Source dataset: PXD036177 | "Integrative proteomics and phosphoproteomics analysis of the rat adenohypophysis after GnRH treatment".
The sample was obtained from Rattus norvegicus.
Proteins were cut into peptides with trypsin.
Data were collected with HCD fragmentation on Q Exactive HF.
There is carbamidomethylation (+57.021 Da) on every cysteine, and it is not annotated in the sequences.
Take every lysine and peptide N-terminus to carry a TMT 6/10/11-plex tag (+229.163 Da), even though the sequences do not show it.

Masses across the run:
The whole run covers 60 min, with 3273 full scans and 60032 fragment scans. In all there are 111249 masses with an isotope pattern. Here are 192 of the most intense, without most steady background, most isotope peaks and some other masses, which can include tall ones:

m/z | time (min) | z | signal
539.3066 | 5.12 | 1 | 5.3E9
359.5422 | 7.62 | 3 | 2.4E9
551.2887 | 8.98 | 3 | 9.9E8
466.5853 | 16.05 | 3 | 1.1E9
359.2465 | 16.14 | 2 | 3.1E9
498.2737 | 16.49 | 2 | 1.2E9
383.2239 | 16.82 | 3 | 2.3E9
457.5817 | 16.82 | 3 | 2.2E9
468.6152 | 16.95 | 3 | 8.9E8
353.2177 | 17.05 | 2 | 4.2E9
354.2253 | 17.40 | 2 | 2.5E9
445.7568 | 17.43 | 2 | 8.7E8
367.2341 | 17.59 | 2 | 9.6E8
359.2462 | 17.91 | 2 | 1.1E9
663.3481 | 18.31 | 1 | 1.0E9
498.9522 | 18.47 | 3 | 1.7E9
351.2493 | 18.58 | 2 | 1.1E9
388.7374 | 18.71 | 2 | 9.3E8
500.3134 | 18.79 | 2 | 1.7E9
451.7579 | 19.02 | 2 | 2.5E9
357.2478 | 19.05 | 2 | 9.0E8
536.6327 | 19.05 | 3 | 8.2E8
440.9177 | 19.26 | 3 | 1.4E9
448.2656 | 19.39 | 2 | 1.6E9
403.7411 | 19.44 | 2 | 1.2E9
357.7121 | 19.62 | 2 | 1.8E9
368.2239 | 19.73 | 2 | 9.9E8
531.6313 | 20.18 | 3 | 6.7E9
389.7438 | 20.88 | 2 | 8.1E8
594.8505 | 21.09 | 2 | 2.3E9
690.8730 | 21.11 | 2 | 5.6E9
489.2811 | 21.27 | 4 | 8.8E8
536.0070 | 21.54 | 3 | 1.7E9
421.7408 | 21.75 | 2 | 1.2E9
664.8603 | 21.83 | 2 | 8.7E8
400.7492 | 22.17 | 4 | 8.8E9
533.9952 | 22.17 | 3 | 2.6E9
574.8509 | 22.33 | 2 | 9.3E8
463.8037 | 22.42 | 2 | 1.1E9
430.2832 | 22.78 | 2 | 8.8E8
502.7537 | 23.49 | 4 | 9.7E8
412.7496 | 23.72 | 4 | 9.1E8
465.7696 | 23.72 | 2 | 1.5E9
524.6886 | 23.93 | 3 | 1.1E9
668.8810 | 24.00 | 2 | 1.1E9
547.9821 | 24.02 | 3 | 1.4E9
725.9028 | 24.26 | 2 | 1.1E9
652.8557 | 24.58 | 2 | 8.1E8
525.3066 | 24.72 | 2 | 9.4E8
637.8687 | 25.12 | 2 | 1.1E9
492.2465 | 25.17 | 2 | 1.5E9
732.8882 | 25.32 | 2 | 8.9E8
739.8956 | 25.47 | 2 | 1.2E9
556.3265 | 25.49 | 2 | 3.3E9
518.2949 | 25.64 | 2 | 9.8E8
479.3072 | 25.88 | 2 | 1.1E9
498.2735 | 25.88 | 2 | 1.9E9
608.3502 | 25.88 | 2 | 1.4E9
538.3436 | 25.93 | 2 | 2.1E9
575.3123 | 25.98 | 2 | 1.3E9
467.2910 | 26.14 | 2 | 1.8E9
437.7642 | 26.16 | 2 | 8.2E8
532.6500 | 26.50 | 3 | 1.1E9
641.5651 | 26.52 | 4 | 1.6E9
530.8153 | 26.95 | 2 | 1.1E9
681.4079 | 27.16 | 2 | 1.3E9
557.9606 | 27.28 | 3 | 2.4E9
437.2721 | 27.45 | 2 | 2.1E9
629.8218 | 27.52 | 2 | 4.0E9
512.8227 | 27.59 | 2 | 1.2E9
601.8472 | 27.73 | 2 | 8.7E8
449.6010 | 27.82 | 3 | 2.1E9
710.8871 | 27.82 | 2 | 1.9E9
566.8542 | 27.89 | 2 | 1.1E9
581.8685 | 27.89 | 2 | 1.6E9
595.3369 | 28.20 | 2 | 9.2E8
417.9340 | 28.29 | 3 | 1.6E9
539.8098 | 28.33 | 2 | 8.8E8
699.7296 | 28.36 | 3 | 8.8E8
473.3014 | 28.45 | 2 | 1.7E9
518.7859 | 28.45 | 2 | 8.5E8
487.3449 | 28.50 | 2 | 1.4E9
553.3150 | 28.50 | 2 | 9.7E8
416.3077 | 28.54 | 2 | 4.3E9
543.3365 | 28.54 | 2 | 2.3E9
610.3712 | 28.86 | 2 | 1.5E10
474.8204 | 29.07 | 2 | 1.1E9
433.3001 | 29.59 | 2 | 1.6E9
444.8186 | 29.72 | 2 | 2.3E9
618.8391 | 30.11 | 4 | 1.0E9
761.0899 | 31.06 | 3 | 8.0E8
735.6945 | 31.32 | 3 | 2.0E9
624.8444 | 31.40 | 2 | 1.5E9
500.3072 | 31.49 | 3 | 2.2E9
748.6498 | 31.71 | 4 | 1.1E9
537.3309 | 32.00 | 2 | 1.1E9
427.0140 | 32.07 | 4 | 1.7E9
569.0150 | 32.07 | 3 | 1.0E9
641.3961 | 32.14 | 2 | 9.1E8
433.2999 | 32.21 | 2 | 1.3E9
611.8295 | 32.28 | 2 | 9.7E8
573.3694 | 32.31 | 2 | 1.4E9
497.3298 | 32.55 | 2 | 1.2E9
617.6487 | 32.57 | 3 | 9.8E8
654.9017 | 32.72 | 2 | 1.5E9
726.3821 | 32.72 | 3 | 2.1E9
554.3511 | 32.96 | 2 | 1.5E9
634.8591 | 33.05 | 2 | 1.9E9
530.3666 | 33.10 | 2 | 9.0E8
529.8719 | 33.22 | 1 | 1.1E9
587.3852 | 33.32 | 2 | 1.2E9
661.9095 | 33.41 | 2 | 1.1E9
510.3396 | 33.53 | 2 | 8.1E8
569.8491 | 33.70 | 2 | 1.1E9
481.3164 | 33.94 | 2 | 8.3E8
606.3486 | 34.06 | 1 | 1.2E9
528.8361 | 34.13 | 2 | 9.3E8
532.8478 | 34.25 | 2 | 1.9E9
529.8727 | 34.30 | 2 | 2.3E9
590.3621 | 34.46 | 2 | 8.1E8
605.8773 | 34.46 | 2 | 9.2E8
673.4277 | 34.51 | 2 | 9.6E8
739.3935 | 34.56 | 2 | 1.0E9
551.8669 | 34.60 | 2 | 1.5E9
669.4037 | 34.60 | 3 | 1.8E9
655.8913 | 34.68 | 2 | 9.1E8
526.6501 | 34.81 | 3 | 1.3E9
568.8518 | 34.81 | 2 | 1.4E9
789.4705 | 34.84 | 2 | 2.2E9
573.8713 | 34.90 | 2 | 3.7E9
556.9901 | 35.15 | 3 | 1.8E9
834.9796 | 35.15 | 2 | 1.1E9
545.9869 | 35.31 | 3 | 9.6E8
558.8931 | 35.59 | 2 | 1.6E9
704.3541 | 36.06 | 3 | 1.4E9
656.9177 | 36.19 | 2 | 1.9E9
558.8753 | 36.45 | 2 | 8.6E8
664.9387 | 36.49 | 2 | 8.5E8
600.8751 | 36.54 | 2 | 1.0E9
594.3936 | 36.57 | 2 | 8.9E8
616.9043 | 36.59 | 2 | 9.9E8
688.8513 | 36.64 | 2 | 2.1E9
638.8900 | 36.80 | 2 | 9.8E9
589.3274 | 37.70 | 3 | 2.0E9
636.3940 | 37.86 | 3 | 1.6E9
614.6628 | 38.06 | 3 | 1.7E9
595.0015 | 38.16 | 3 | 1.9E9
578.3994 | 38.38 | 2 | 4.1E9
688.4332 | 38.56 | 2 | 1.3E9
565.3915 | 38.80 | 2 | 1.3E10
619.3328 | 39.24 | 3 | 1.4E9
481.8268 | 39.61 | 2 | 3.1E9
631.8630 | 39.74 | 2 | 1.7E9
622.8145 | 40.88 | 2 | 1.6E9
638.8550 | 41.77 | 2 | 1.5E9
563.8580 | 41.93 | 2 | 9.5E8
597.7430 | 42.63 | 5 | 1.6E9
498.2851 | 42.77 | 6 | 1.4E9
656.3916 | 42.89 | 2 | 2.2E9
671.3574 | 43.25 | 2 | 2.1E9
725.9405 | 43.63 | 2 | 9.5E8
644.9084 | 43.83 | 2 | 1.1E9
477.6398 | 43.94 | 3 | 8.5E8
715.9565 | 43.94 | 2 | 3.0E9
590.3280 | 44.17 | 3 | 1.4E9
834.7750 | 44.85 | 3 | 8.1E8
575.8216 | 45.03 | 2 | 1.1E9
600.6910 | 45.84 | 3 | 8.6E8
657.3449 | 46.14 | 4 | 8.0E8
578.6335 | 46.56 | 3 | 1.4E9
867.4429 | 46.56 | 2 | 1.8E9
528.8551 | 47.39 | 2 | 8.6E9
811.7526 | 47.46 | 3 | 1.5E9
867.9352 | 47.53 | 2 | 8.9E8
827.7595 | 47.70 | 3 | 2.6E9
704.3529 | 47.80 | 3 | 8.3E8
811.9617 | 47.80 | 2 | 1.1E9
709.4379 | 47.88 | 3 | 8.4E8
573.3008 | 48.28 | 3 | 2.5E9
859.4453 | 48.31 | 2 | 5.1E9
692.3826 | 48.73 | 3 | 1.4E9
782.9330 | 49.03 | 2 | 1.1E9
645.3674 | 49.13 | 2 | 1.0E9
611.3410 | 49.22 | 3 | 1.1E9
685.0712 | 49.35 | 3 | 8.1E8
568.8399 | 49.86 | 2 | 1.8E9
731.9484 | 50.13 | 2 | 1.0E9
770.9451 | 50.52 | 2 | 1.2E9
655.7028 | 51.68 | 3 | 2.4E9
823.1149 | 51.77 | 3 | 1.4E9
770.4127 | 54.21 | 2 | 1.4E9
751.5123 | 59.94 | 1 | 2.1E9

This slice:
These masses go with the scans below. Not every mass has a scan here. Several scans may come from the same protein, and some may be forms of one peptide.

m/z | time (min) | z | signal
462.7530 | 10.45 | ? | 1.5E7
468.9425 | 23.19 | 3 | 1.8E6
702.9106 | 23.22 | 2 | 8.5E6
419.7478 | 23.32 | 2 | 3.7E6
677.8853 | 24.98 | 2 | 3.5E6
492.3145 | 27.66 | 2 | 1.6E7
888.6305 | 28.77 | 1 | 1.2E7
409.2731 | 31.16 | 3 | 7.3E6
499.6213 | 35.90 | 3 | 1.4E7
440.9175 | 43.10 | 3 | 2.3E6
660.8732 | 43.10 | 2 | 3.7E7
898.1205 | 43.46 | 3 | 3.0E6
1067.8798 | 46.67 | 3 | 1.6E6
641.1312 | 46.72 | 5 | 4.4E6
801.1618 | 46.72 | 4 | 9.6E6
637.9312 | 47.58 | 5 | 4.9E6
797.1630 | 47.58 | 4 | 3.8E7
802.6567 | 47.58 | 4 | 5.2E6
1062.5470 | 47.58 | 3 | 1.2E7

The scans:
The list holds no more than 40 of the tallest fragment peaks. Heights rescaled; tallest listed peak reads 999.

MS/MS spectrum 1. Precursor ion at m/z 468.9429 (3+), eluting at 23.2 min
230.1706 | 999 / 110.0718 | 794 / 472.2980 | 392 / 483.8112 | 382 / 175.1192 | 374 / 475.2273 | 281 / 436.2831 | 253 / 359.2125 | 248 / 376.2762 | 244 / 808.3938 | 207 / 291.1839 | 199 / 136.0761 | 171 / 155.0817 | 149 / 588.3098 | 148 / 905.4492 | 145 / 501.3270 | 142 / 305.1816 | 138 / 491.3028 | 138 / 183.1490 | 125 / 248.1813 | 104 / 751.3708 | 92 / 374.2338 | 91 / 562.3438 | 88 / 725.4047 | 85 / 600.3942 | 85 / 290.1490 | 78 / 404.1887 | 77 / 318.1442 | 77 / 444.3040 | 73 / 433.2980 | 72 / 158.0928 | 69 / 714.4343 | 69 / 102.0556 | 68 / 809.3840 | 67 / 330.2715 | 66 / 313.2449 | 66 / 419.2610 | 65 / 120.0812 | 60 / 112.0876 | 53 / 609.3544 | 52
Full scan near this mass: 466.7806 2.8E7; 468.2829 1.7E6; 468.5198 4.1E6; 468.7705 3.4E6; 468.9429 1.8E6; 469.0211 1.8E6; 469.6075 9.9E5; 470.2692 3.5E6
Proposed peptide: ATVVNEADK
Certainty: 90%
Could also be: none
Peak identities:
- 230.1706: whole tag
- 376.2762: y1
- 501.3270: b3
- 491.3028: y2
- 562.3438: y3
- 600.3942: b4
- 714.4343: b5
- 102.0556: imm E

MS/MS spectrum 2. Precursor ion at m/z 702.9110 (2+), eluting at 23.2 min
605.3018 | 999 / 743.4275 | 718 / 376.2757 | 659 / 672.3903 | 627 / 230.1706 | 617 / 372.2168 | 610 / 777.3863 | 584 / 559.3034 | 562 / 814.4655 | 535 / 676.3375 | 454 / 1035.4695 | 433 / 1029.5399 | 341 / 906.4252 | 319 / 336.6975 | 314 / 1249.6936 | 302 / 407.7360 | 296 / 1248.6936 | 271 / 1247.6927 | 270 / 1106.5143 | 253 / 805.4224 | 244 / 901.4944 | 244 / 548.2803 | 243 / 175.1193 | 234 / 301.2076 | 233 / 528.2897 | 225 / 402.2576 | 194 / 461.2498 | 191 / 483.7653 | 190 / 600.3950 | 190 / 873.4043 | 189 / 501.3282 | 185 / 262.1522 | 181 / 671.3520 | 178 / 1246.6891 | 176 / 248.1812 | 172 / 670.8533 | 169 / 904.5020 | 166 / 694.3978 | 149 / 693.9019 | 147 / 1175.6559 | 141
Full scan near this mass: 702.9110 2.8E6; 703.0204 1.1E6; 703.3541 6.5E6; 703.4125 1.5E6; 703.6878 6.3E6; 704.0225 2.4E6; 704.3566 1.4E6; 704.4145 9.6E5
Same neutral mass as scan 1, in a different charge state and at about the same time. Shared peaks include scan 1's b3, b4 and y1.
Proposed peptide: ATVVNEADK
Certainty: 99%
Could also be: none
Peak identities:
- 376.2757: y1
- 230.1706: whole tag
- 1029.5399: b8
- 805.4224: y5
- 301.2076: b1
- 402.2576: b2
- 600.3950: b4
- 501.3282: b3
- 904.5020: y6
- 694.3978: precursor-NH3^2
- 693.9019: precursor-H2O^2

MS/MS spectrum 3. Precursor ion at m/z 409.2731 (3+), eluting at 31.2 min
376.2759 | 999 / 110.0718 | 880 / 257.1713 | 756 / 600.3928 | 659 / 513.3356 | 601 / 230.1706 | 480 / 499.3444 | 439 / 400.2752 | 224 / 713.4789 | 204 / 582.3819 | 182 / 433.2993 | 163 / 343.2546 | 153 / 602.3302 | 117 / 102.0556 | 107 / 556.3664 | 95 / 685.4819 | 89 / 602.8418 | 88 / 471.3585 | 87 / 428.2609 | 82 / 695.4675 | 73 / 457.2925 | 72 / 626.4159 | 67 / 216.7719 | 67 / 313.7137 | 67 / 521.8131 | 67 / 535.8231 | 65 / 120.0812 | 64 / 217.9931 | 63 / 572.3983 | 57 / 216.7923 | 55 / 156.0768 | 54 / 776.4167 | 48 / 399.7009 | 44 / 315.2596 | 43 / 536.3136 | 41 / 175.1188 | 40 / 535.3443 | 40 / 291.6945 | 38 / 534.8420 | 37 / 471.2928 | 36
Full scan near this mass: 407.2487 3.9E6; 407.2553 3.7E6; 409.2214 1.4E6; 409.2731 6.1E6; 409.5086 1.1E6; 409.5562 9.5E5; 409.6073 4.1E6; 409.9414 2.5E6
Proposed peptide: LGVTLHK
Certainty: 99%
Could also be: none
Peak identities:
- 376.2759: y1
- 110.0718: imm H
- 257.1713: y2^2
- 600.3928: b4
- 513.3356: y2
- 230.1706: whole tag
- 499.3444: b3
- 400.2752: b2
- 713.4789: b5
- 582.3819: b4-H2O
- 343.2546: b1
- 685.4819: a5
- 695.4675: b5-H2O
- 626.4159: y3
- 313.7137: y3^2
- 572.3983: a4
- 315.2596: a1

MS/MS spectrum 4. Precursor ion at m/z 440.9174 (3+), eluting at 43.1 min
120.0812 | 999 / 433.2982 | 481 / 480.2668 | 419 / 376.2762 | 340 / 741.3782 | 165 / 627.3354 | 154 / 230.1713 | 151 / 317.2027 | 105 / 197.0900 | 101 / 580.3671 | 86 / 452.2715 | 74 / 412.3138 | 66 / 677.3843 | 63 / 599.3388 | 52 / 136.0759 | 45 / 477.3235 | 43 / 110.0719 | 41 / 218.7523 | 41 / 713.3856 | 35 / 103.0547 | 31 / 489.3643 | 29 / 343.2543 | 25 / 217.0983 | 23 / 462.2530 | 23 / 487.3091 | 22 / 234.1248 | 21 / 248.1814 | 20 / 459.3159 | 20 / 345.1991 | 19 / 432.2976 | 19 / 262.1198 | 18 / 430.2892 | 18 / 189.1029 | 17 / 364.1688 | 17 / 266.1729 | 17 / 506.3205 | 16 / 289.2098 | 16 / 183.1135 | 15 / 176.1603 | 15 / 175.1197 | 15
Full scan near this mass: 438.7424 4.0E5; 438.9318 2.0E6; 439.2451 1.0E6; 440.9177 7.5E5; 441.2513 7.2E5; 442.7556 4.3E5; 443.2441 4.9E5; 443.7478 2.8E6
Proposed peptide: SYFNFGK
Certainty: 99%
Could also be: none
Peak identities:
- 120.0812: imm F
- 433.2982: y2
- 480.2668: b2
- 376.2762: y1
- 741.3782: b4
- 627.3354: b3
- 230.1713: whole tag
- 317.2027: b1
- 580.3671: y3
- 452.2715: a2
- 677.3843: y4-NH3
- 599.3388: a3
- 136.0759: imm Y
- 713.3856: a4
- 462.2530: b2-H2O
- 234.1248: internal FN-CO
- 262.1198: internal FN
- 289.2098: a1

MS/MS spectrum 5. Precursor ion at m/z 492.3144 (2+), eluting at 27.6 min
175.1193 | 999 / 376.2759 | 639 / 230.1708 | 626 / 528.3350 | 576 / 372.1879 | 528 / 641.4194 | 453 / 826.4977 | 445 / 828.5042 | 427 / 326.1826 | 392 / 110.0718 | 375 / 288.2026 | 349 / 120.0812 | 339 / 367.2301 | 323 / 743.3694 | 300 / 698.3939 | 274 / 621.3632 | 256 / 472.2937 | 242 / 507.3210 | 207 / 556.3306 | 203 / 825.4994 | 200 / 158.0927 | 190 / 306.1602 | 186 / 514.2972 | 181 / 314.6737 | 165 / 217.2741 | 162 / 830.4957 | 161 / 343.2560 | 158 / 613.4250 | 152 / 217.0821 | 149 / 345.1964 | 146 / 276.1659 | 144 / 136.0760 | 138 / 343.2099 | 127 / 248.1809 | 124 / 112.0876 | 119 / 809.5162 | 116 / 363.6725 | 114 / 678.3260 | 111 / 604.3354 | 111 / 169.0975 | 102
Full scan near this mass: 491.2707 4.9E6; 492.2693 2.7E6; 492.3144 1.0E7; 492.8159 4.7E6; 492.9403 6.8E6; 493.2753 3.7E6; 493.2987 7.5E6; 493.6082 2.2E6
Proposed peptide: GLQIPAR
Certainty: 80%
Could also be: none
Peak identities:
- 175.1193: y1
- 230.1708: whole tag
- 528.3350: b3
- 641.4194: b4
- 326.1826: y3-NH3
- 158.0927: y1-NH3
- 613.4250: a4
- 343.2099: y3
- 112.0876: imm R-NH3
- 809.5162: b6

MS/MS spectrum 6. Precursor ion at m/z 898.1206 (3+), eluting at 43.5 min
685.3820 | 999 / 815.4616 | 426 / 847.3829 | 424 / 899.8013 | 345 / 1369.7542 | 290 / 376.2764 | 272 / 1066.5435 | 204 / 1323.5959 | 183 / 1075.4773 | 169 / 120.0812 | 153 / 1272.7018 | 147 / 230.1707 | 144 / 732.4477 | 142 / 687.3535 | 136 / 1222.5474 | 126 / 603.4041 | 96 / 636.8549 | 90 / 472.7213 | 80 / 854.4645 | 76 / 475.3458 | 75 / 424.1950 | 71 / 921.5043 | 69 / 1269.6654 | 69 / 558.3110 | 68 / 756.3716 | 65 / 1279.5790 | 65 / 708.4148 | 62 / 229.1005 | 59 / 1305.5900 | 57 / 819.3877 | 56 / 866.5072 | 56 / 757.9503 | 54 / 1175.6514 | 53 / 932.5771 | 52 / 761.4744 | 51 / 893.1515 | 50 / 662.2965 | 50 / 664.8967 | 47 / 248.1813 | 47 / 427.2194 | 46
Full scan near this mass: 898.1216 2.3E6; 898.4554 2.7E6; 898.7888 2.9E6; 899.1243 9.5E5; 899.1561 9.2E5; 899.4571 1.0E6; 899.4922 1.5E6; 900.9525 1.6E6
Proposed peptide: AAGEECPMFTPPGGETVEQVK
Certainty: 99%
Could also be: none
Peak identities:
- 685.3820: y11^2
- 847.3829: b6
- 1369.7542: y11
- 376.2764: y1
- 1323.5959: b10
- 1075.4773: b8
- 120.0812: imm F
- 1272.7018: y10
- 230.1707: whole tag
- 732.4477: y4
- 687.3535: b5
- 1222.5474: b9
- 603.4041: y3
- 636.8549: y10^2
- 475.3458: y2
- 558.3110: b4
- 229.1005: internal PM
- 1305.5900: b10-H2O
- 819.3877: a6
- 1175.6514: y9

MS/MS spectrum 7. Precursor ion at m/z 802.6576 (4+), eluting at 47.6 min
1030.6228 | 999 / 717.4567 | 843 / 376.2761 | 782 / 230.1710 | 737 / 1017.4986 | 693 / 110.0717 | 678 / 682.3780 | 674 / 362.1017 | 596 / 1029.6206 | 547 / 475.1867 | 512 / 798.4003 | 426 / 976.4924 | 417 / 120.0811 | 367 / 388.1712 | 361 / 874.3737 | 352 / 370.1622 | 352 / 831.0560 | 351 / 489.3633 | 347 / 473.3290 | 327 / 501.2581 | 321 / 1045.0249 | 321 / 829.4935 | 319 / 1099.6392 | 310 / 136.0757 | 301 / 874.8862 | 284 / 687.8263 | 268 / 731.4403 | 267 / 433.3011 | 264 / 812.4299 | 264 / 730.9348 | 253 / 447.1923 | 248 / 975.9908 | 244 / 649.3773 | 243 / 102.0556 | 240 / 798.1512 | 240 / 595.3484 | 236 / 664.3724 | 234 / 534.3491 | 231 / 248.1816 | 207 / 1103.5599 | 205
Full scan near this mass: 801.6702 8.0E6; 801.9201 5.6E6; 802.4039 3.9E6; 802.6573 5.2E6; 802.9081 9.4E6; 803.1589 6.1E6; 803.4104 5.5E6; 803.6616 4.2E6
Proposed peptide: FAFSPLSEEDEEDEQKEPMLK with a sodium ion in place of a proton (+21.982 Da); the site is not settled
Certainty: 40%
Could also be: none
Peak identities:
- 717.4567: y4
- 376.2761: y1
- 230.1710: whole tag
- 682.3780: b4
- 798.4003: precursor-NH3^4
- 120.0811: imm F
- 489.3633: y2
- 731.4403: y8^2 iso1
- 730.9348: y8^2
- 102.0556: imm E
- 798.1512: precursor-H2O^4
- 595.3484: b3
- 664.3724: b4-H2O

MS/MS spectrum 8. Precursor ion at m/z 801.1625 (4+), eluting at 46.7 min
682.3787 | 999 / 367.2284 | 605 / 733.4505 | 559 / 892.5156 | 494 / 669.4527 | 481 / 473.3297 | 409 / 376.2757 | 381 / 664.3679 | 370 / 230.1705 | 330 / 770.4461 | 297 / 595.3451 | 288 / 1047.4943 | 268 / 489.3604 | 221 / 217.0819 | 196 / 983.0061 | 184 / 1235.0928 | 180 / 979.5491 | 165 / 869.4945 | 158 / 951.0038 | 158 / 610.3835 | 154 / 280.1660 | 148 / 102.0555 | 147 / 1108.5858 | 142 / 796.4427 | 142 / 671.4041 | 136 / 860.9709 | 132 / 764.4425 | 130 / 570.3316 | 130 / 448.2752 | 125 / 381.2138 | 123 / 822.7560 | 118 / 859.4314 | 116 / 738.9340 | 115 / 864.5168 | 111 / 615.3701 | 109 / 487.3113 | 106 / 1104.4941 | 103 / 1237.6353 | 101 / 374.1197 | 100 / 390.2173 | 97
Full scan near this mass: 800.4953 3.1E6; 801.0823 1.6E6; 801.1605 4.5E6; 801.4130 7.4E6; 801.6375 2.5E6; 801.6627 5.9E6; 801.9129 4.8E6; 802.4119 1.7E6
Proposed peptide: FAFSPLSEEDEEDEQKEPM(ox)LK
Certainty: 99%
Could also be: none
Peak identities:
- 682.3787: b4
- 367.2284: y4^2
- 733.4505: y4
- 892.5156: b6
- 669.4527: y4-CH4SO
- 376.2757: y1
- 664.3679: b4-H2O
- 230.1705: whole tag
- 595.3451: b3
- 489.3604: y2
- 217.0819: internal SE
- 983.0061: y12^2
- 1235.0928: b17^2
- 979.5491: b7
- 951.0038: y12-CH4SO^2
- 610.3835: y6^2
- 102.0555: imm E
- 1108.5858: b8
- 796.4427: y9^2
- 860.9709: y10^2
- 764.4425: y9-CH4SO^2
- 448.2752: b2
- 738.9340: y8^2
- 864.5168: a6
- 615.3701: internal EQK
- 487.3113: internal KE
- 1237.6353: b9
- 374.1197: internal EED

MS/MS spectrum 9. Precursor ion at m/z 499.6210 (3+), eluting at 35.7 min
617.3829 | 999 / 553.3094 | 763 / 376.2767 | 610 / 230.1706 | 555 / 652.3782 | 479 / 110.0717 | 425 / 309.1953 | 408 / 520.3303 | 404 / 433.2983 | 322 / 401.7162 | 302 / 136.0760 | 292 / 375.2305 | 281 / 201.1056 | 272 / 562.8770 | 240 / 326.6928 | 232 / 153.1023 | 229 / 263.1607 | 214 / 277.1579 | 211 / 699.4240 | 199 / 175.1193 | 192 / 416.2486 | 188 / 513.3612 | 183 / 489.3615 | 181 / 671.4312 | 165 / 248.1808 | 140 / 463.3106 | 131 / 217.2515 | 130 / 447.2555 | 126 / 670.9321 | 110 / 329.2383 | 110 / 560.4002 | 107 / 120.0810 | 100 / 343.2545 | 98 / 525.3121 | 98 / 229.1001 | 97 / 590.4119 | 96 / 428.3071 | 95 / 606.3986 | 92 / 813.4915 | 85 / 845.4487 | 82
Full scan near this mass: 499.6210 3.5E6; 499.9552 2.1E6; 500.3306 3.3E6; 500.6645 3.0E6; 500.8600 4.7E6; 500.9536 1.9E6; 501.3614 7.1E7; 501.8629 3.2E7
Proposed peptide: WHVPMPSGK
Certainty: 99%
Could also be: none
Peak identities:
- 617.3829: y4
- 553.3094: b2
- 376.2767: y1
- 230.1706: whole tag
- 652.3782: b3
- 110.0717: imm H
- 309.1953: y4^2
- 520.3303: y3
- 433.2983: y2
- 201.1056: internal PM-CO
- 326.6928: b3^2
- 277.1579: b2^2
- 416.2486: b1
- 525.3121: a2
- 229.1001: internal PM

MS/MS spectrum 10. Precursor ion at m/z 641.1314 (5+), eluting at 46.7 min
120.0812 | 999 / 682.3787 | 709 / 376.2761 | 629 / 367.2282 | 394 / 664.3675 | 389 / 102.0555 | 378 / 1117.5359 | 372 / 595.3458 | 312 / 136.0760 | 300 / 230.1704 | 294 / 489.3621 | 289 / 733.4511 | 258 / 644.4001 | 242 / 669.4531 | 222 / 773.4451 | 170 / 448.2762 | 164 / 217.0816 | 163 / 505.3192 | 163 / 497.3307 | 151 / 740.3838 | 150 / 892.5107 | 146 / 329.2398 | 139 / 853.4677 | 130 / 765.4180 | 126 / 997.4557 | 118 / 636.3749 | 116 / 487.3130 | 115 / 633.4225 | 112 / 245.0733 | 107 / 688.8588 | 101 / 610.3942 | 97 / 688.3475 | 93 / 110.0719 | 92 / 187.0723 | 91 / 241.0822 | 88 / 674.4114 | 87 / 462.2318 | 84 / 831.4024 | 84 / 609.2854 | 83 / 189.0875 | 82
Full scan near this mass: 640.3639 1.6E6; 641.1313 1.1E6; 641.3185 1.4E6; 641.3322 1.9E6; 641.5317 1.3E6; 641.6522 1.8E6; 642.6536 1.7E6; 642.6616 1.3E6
Same neutral mass as scan 8, at another charge and at about the same time. The peaks in common include that scan's b2, b3, b4, b6, y1, y2, y4 and y4^2.
Proposed peptide: FAFSPLSEEDEEDEQKEPM(ox)LK
Certainty: 90%
Could also be: none
Peak identities:
- 120.0812: imm F
- 682.3787: b4
- 376.2761: y1
- 367.2282: y4^2
- 664.3675: b4-H2O
- 102.0555: imm E
- 595.3458: b3
- 230.1704: whole tag
- 489.3621: y2
- 733.4511: y4
- 669.4531: y4-CH4SO
- 448.2762: b2
- 217.0816: internal SE
- 892.5107: b6
- 487.3130: internal KE
- 674.4114: y7^2
- 189.0875: internal SE-CO

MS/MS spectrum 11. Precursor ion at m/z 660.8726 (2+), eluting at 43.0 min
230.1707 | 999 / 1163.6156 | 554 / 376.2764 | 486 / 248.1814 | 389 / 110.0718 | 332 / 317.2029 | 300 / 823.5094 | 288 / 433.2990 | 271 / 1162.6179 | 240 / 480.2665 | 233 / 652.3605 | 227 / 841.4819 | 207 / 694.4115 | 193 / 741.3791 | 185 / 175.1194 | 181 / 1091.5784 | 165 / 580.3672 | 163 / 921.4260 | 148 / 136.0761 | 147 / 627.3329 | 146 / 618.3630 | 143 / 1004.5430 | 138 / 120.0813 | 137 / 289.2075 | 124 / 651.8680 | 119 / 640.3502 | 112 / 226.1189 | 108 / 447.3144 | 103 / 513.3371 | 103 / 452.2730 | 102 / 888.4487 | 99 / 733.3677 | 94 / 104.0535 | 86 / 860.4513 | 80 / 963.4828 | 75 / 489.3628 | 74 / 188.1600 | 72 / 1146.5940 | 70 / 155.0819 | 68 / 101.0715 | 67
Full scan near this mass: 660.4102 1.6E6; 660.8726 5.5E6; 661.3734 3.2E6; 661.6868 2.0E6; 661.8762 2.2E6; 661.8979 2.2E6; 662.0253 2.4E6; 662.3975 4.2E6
The same neutral mass as scan 4, in a different charge state and at about the same time. Shared peaks include scan 4's b1, b2, b3, b4, y1, y2 and y3.
Proposed peptide: SYFNFGK
Certainty: 99%
Could also be: none
Peak identities:
- 230.1707: whole tag
- 376.2764: y1
- 317.2029: b1
- 433.2990: y2
- 480.2665: b2
- 652.3605: precursor-NH3^2
- 841.4819: y5
- 694.4115: y4
- 741.3791: b4
- 580.3672: y3
- 136.0761: imm Y
- 627.3329: b3
- 1004.5430: y6
- 120.0813: imm F
- 289.2075: a1
- 651.8680: precursor-H2O^2
- 452.2730: a2
- 888.4487: b5
- 860.4513: a5

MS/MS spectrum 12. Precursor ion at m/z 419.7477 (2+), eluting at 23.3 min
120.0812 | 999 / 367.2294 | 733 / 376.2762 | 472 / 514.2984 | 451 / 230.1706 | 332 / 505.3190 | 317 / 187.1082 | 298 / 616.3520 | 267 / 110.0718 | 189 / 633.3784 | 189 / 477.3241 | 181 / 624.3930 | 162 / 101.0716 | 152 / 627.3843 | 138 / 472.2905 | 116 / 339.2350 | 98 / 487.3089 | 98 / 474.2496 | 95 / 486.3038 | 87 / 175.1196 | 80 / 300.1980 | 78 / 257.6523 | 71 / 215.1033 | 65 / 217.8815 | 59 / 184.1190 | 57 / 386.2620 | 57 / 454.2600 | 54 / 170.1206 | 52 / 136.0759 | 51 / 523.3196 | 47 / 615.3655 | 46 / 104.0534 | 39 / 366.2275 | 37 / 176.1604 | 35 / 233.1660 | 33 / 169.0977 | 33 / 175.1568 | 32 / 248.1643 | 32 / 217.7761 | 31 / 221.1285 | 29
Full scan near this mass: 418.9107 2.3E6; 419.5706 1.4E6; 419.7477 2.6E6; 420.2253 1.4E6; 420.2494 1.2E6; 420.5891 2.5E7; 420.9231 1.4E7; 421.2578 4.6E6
Proposed peptide: unidentified

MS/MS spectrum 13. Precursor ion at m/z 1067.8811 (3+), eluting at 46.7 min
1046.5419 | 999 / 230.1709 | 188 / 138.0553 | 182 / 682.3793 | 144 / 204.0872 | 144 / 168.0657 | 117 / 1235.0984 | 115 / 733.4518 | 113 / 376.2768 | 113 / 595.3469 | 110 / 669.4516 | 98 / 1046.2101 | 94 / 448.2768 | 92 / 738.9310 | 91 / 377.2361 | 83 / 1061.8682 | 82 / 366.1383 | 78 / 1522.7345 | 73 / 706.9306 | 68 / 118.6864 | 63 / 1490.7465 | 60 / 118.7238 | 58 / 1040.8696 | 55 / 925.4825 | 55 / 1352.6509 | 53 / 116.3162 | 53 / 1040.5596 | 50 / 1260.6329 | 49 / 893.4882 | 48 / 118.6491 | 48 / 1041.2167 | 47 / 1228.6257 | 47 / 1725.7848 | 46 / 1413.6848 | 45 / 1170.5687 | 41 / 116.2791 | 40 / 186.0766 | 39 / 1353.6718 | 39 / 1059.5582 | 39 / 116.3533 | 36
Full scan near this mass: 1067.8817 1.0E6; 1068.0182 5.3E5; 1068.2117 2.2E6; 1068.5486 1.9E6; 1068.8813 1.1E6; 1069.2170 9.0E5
Same neutral mass as scan 8, at another charge and at about the same time. The peaks in common include that scan's b2, b3, b4, b17^2, y1, y4 and y8^2.
Proposed peptide: FAFSPLSEEDEEDEQKEPM(ox)LK
Certainty: 90%
Could also be: none
Peak identities:
- 1046.5419: precursor-CH4SO^3
- 230.1709: whole tag
- 682.3793: b4
- 1235.0984: b17^2
- 733.4518: y4
- 376.2768: y1
- 595.3469: b3
- 669.4516: y4-CH4SO
- 448.2768: b2
- 738.9310: y8^2
- 377.2361: b1
- 1061.8682: precursor-H2O^3
- 706.9306: y8-CH4SO^2
- 925.4825: y11^2
- 1352.6509: b10
- 1260.6329: y17^2
- 893.4882: y11-CH4SO^2
- 1228.6257: y17-CH4SO^2
- 1725.7848: b13
- 1413.6848: b20^2
- 1170.5687: b16^2

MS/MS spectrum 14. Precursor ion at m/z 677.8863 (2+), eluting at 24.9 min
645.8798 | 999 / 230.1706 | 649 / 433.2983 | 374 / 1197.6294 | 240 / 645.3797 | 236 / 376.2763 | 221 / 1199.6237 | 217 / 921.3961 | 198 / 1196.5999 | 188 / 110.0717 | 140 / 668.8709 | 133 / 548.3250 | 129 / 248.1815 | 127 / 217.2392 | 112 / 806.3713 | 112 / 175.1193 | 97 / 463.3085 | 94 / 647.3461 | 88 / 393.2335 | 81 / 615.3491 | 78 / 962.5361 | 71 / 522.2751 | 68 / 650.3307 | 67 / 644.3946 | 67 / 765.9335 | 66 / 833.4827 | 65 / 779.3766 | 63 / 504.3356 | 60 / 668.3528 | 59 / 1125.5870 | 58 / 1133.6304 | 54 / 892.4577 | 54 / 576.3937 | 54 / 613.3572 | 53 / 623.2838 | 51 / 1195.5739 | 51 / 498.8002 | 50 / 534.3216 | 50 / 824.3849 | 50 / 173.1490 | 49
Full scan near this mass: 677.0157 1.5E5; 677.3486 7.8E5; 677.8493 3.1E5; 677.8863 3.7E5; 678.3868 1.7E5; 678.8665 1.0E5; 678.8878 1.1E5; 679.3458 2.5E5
Proposed peptide: YEQEISK
Certainty: 99%
Could also be: none
Peak identities:
- 230.1706: whole tag
- 376.2763: y1
- 668.8709: precursor-H2O^2
- 463.3085: y2
- 393.2335: b1
- 962.5361: y6
- 522.2751: b2
- 650.3307: b3
- 833.4827: y5
- 779.3766: b4
- 892.4577: b5
- 576.3937: y3

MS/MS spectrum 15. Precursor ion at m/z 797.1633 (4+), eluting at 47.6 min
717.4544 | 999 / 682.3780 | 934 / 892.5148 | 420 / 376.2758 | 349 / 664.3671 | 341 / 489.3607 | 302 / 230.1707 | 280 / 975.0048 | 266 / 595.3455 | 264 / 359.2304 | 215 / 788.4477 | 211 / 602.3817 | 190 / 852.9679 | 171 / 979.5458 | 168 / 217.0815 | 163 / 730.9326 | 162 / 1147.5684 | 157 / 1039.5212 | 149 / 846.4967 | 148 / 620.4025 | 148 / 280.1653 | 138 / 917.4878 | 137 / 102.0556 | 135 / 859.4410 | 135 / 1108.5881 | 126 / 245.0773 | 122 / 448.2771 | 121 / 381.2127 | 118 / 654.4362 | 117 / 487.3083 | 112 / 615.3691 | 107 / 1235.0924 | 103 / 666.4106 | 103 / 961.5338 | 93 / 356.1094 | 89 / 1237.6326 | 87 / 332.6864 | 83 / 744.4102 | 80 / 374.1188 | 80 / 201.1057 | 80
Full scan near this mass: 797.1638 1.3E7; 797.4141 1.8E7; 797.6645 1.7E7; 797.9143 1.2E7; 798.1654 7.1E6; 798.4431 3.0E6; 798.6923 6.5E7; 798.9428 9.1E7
Compared with scan 10, this peptide measures about 16.00 Da lighter. Recurring here: that scan's b2, b3, b4, b6, y1 and y2. Moved by the same mass, divided by the ion's charge: scan 10's y4 to 717.4544, y4^2 to 359.2304, y7^2 to 666.4106.
Proposed peptide: FAFSPLSEEDEEDEQKEPMLK
Certainty: 99%
Could also be: none
Peak identities:
- 717.4544: y4
- 682.3780: b4
- 892.5148: b6
- 376.2758: y1
- 664.3671: b4-H2O
- 489.3607: y2
- 230.1707: whole tag
- 975.0048: y12^2
- 595.3455: b3
- 359.2304: y4^2
- 788.4477: y9^2
- 602.3817: y6^2
- 852.9679: y10^2
- 979.5458: b7
- 217.0815: internal SE
- 730.9326: y8^2
- 1147.5684: y15^2
- 1039.5212: y13^2
- 846.4967: y5
- 620.4025: y3
- 917.4878: y11^2
- 102.0556: imm E
- 1108.5881: b8
- 245.0773: internal ED
- 448.2771: b2
- 487.3083: internal KE
- 615.3691: internal EQK
- 1235.0924: b17^2
- 666.4106: y7^2
- 961.5338: b7-H2O
- 356.1094: internal EED-H2O
- 1237.6326: b9
- 744.4102: internal EQKE
- 374.1188: internal EED

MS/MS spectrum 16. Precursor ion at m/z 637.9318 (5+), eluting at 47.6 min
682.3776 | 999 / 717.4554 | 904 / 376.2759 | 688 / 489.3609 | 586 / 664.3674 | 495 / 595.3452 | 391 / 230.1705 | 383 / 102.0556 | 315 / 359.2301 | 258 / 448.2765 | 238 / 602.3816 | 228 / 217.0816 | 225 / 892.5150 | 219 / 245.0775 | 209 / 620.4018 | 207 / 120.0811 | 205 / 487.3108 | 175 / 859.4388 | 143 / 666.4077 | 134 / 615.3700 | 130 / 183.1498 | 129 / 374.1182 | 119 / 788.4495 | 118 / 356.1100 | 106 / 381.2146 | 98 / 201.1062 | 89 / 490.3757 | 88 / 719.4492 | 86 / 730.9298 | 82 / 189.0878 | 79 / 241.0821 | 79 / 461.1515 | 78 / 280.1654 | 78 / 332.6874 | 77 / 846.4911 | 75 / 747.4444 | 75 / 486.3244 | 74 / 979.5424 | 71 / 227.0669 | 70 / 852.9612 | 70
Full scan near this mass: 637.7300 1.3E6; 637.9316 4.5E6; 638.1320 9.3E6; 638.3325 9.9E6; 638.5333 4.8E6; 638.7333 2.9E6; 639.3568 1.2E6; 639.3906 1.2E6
Same neutral mass as scan 15, in a different charge state and at about the same time. The peaks in common include that scan's y4, y4^2, y5, y6^2, y7^2, y8^2, y9^2 and y10^2.
Proposed peptide: FAFSPLSEEDEEDEQKEPMLK
Certainty: 99%
Could also be: none
Peak identities:
- 682.3776: b4
- 717.4554: y4
- 376.2759: y1
- 489.3609: y2
- 664.3674: b4-H2O
- 595.3452: b3
- 230.1705: whole tag
- 102.0556: imm E
- 359.2301: y4^2
- 448.2765: b2
- 602.3816: y6^2
- 217.0816: internal SE
- 892.5150: b6
- 245.0775: internal ED
- 620.4018: y3
- 120.0811: imm F
- 487.3108: internal KE
- 666.4077: y7^2
- 615.3700: internal EQK
- 374.1182: internal EED
- 788.4495: y9^2
- 356.1100: internal EED-H2O
- 730.9298: y8^2
- 189.0878: internal SE-CO
- 461.1515: internal SEED
- 846.4911: y5
- 486.3244: internal QK
- 979.5424: b7
- 227.0669: internal ED-H2O
- 852.9612: y10^2

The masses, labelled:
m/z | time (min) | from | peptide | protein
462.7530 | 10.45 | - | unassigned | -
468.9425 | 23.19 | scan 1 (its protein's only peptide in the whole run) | ATVVNEADK | a variant or close relative of Anpep (rests on one peptide)
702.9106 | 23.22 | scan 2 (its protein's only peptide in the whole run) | ATVVNEADK | a variant or close relative of Anpep (rests on one peptide)
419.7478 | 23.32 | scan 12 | unassigned | -
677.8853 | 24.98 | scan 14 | YEQEISK | Rasal2
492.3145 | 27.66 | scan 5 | GLQIPAR (uncertain) | Ift122, if the peptide is right
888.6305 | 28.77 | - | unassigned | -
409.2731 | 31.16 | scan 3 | LGVTLHK | Tmem87a
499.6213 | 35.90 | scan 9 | WHVPMPSGK | Tmem87a
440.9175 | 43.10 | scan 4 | SYFNFGK | Tmem87a
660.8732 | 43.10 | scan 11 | SYFNFGK | Tmem87a
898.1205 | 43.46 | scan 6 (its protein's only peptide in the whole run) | AAGEECPMFTPPGGETVEQVK | Tigar (rests on one peptide)
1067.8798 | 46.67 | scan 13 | FAFSPLSEEDEEDEQKEPM(ox)LK | Tmem87a
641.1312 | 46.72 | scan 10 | FAFSPLSEEDEEDEQKEPM(ox)LK | Tmem87a
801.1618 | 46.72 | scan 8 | FAFSPLSEEDEEDEQKEPM(ox)LK | Tmem87a
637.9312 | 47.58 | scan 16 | FAFSPLSEEDEEDEQKEPMLK | Tmem87a
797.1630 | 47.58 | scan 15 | FAFSPLSEEDEEDEQKEPMLK | Tmem87a
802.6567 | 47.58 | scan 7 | FAFSPLSEEDEEDEQKEPMLK and a sodium ion in place of a proton (+21.982 Da), position not fixed by the fragments (only a guess) | Tmem87a, if the peptide is right
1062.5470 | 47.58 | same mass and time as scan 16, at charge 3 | FAFSPLSEEDEEDEQKEPMLK | Tmem87a

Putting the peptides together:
- Scans 3, 4, 8, 9, 10, 11, 13, 15 and 16: 4 peptides of Transmembrane protein 87A (Tmem87a, A0A8I6ACY3). These scans cover residues 46-61, 330-336 and 474-494 of its 560 residues. Scan 7 may belong here too.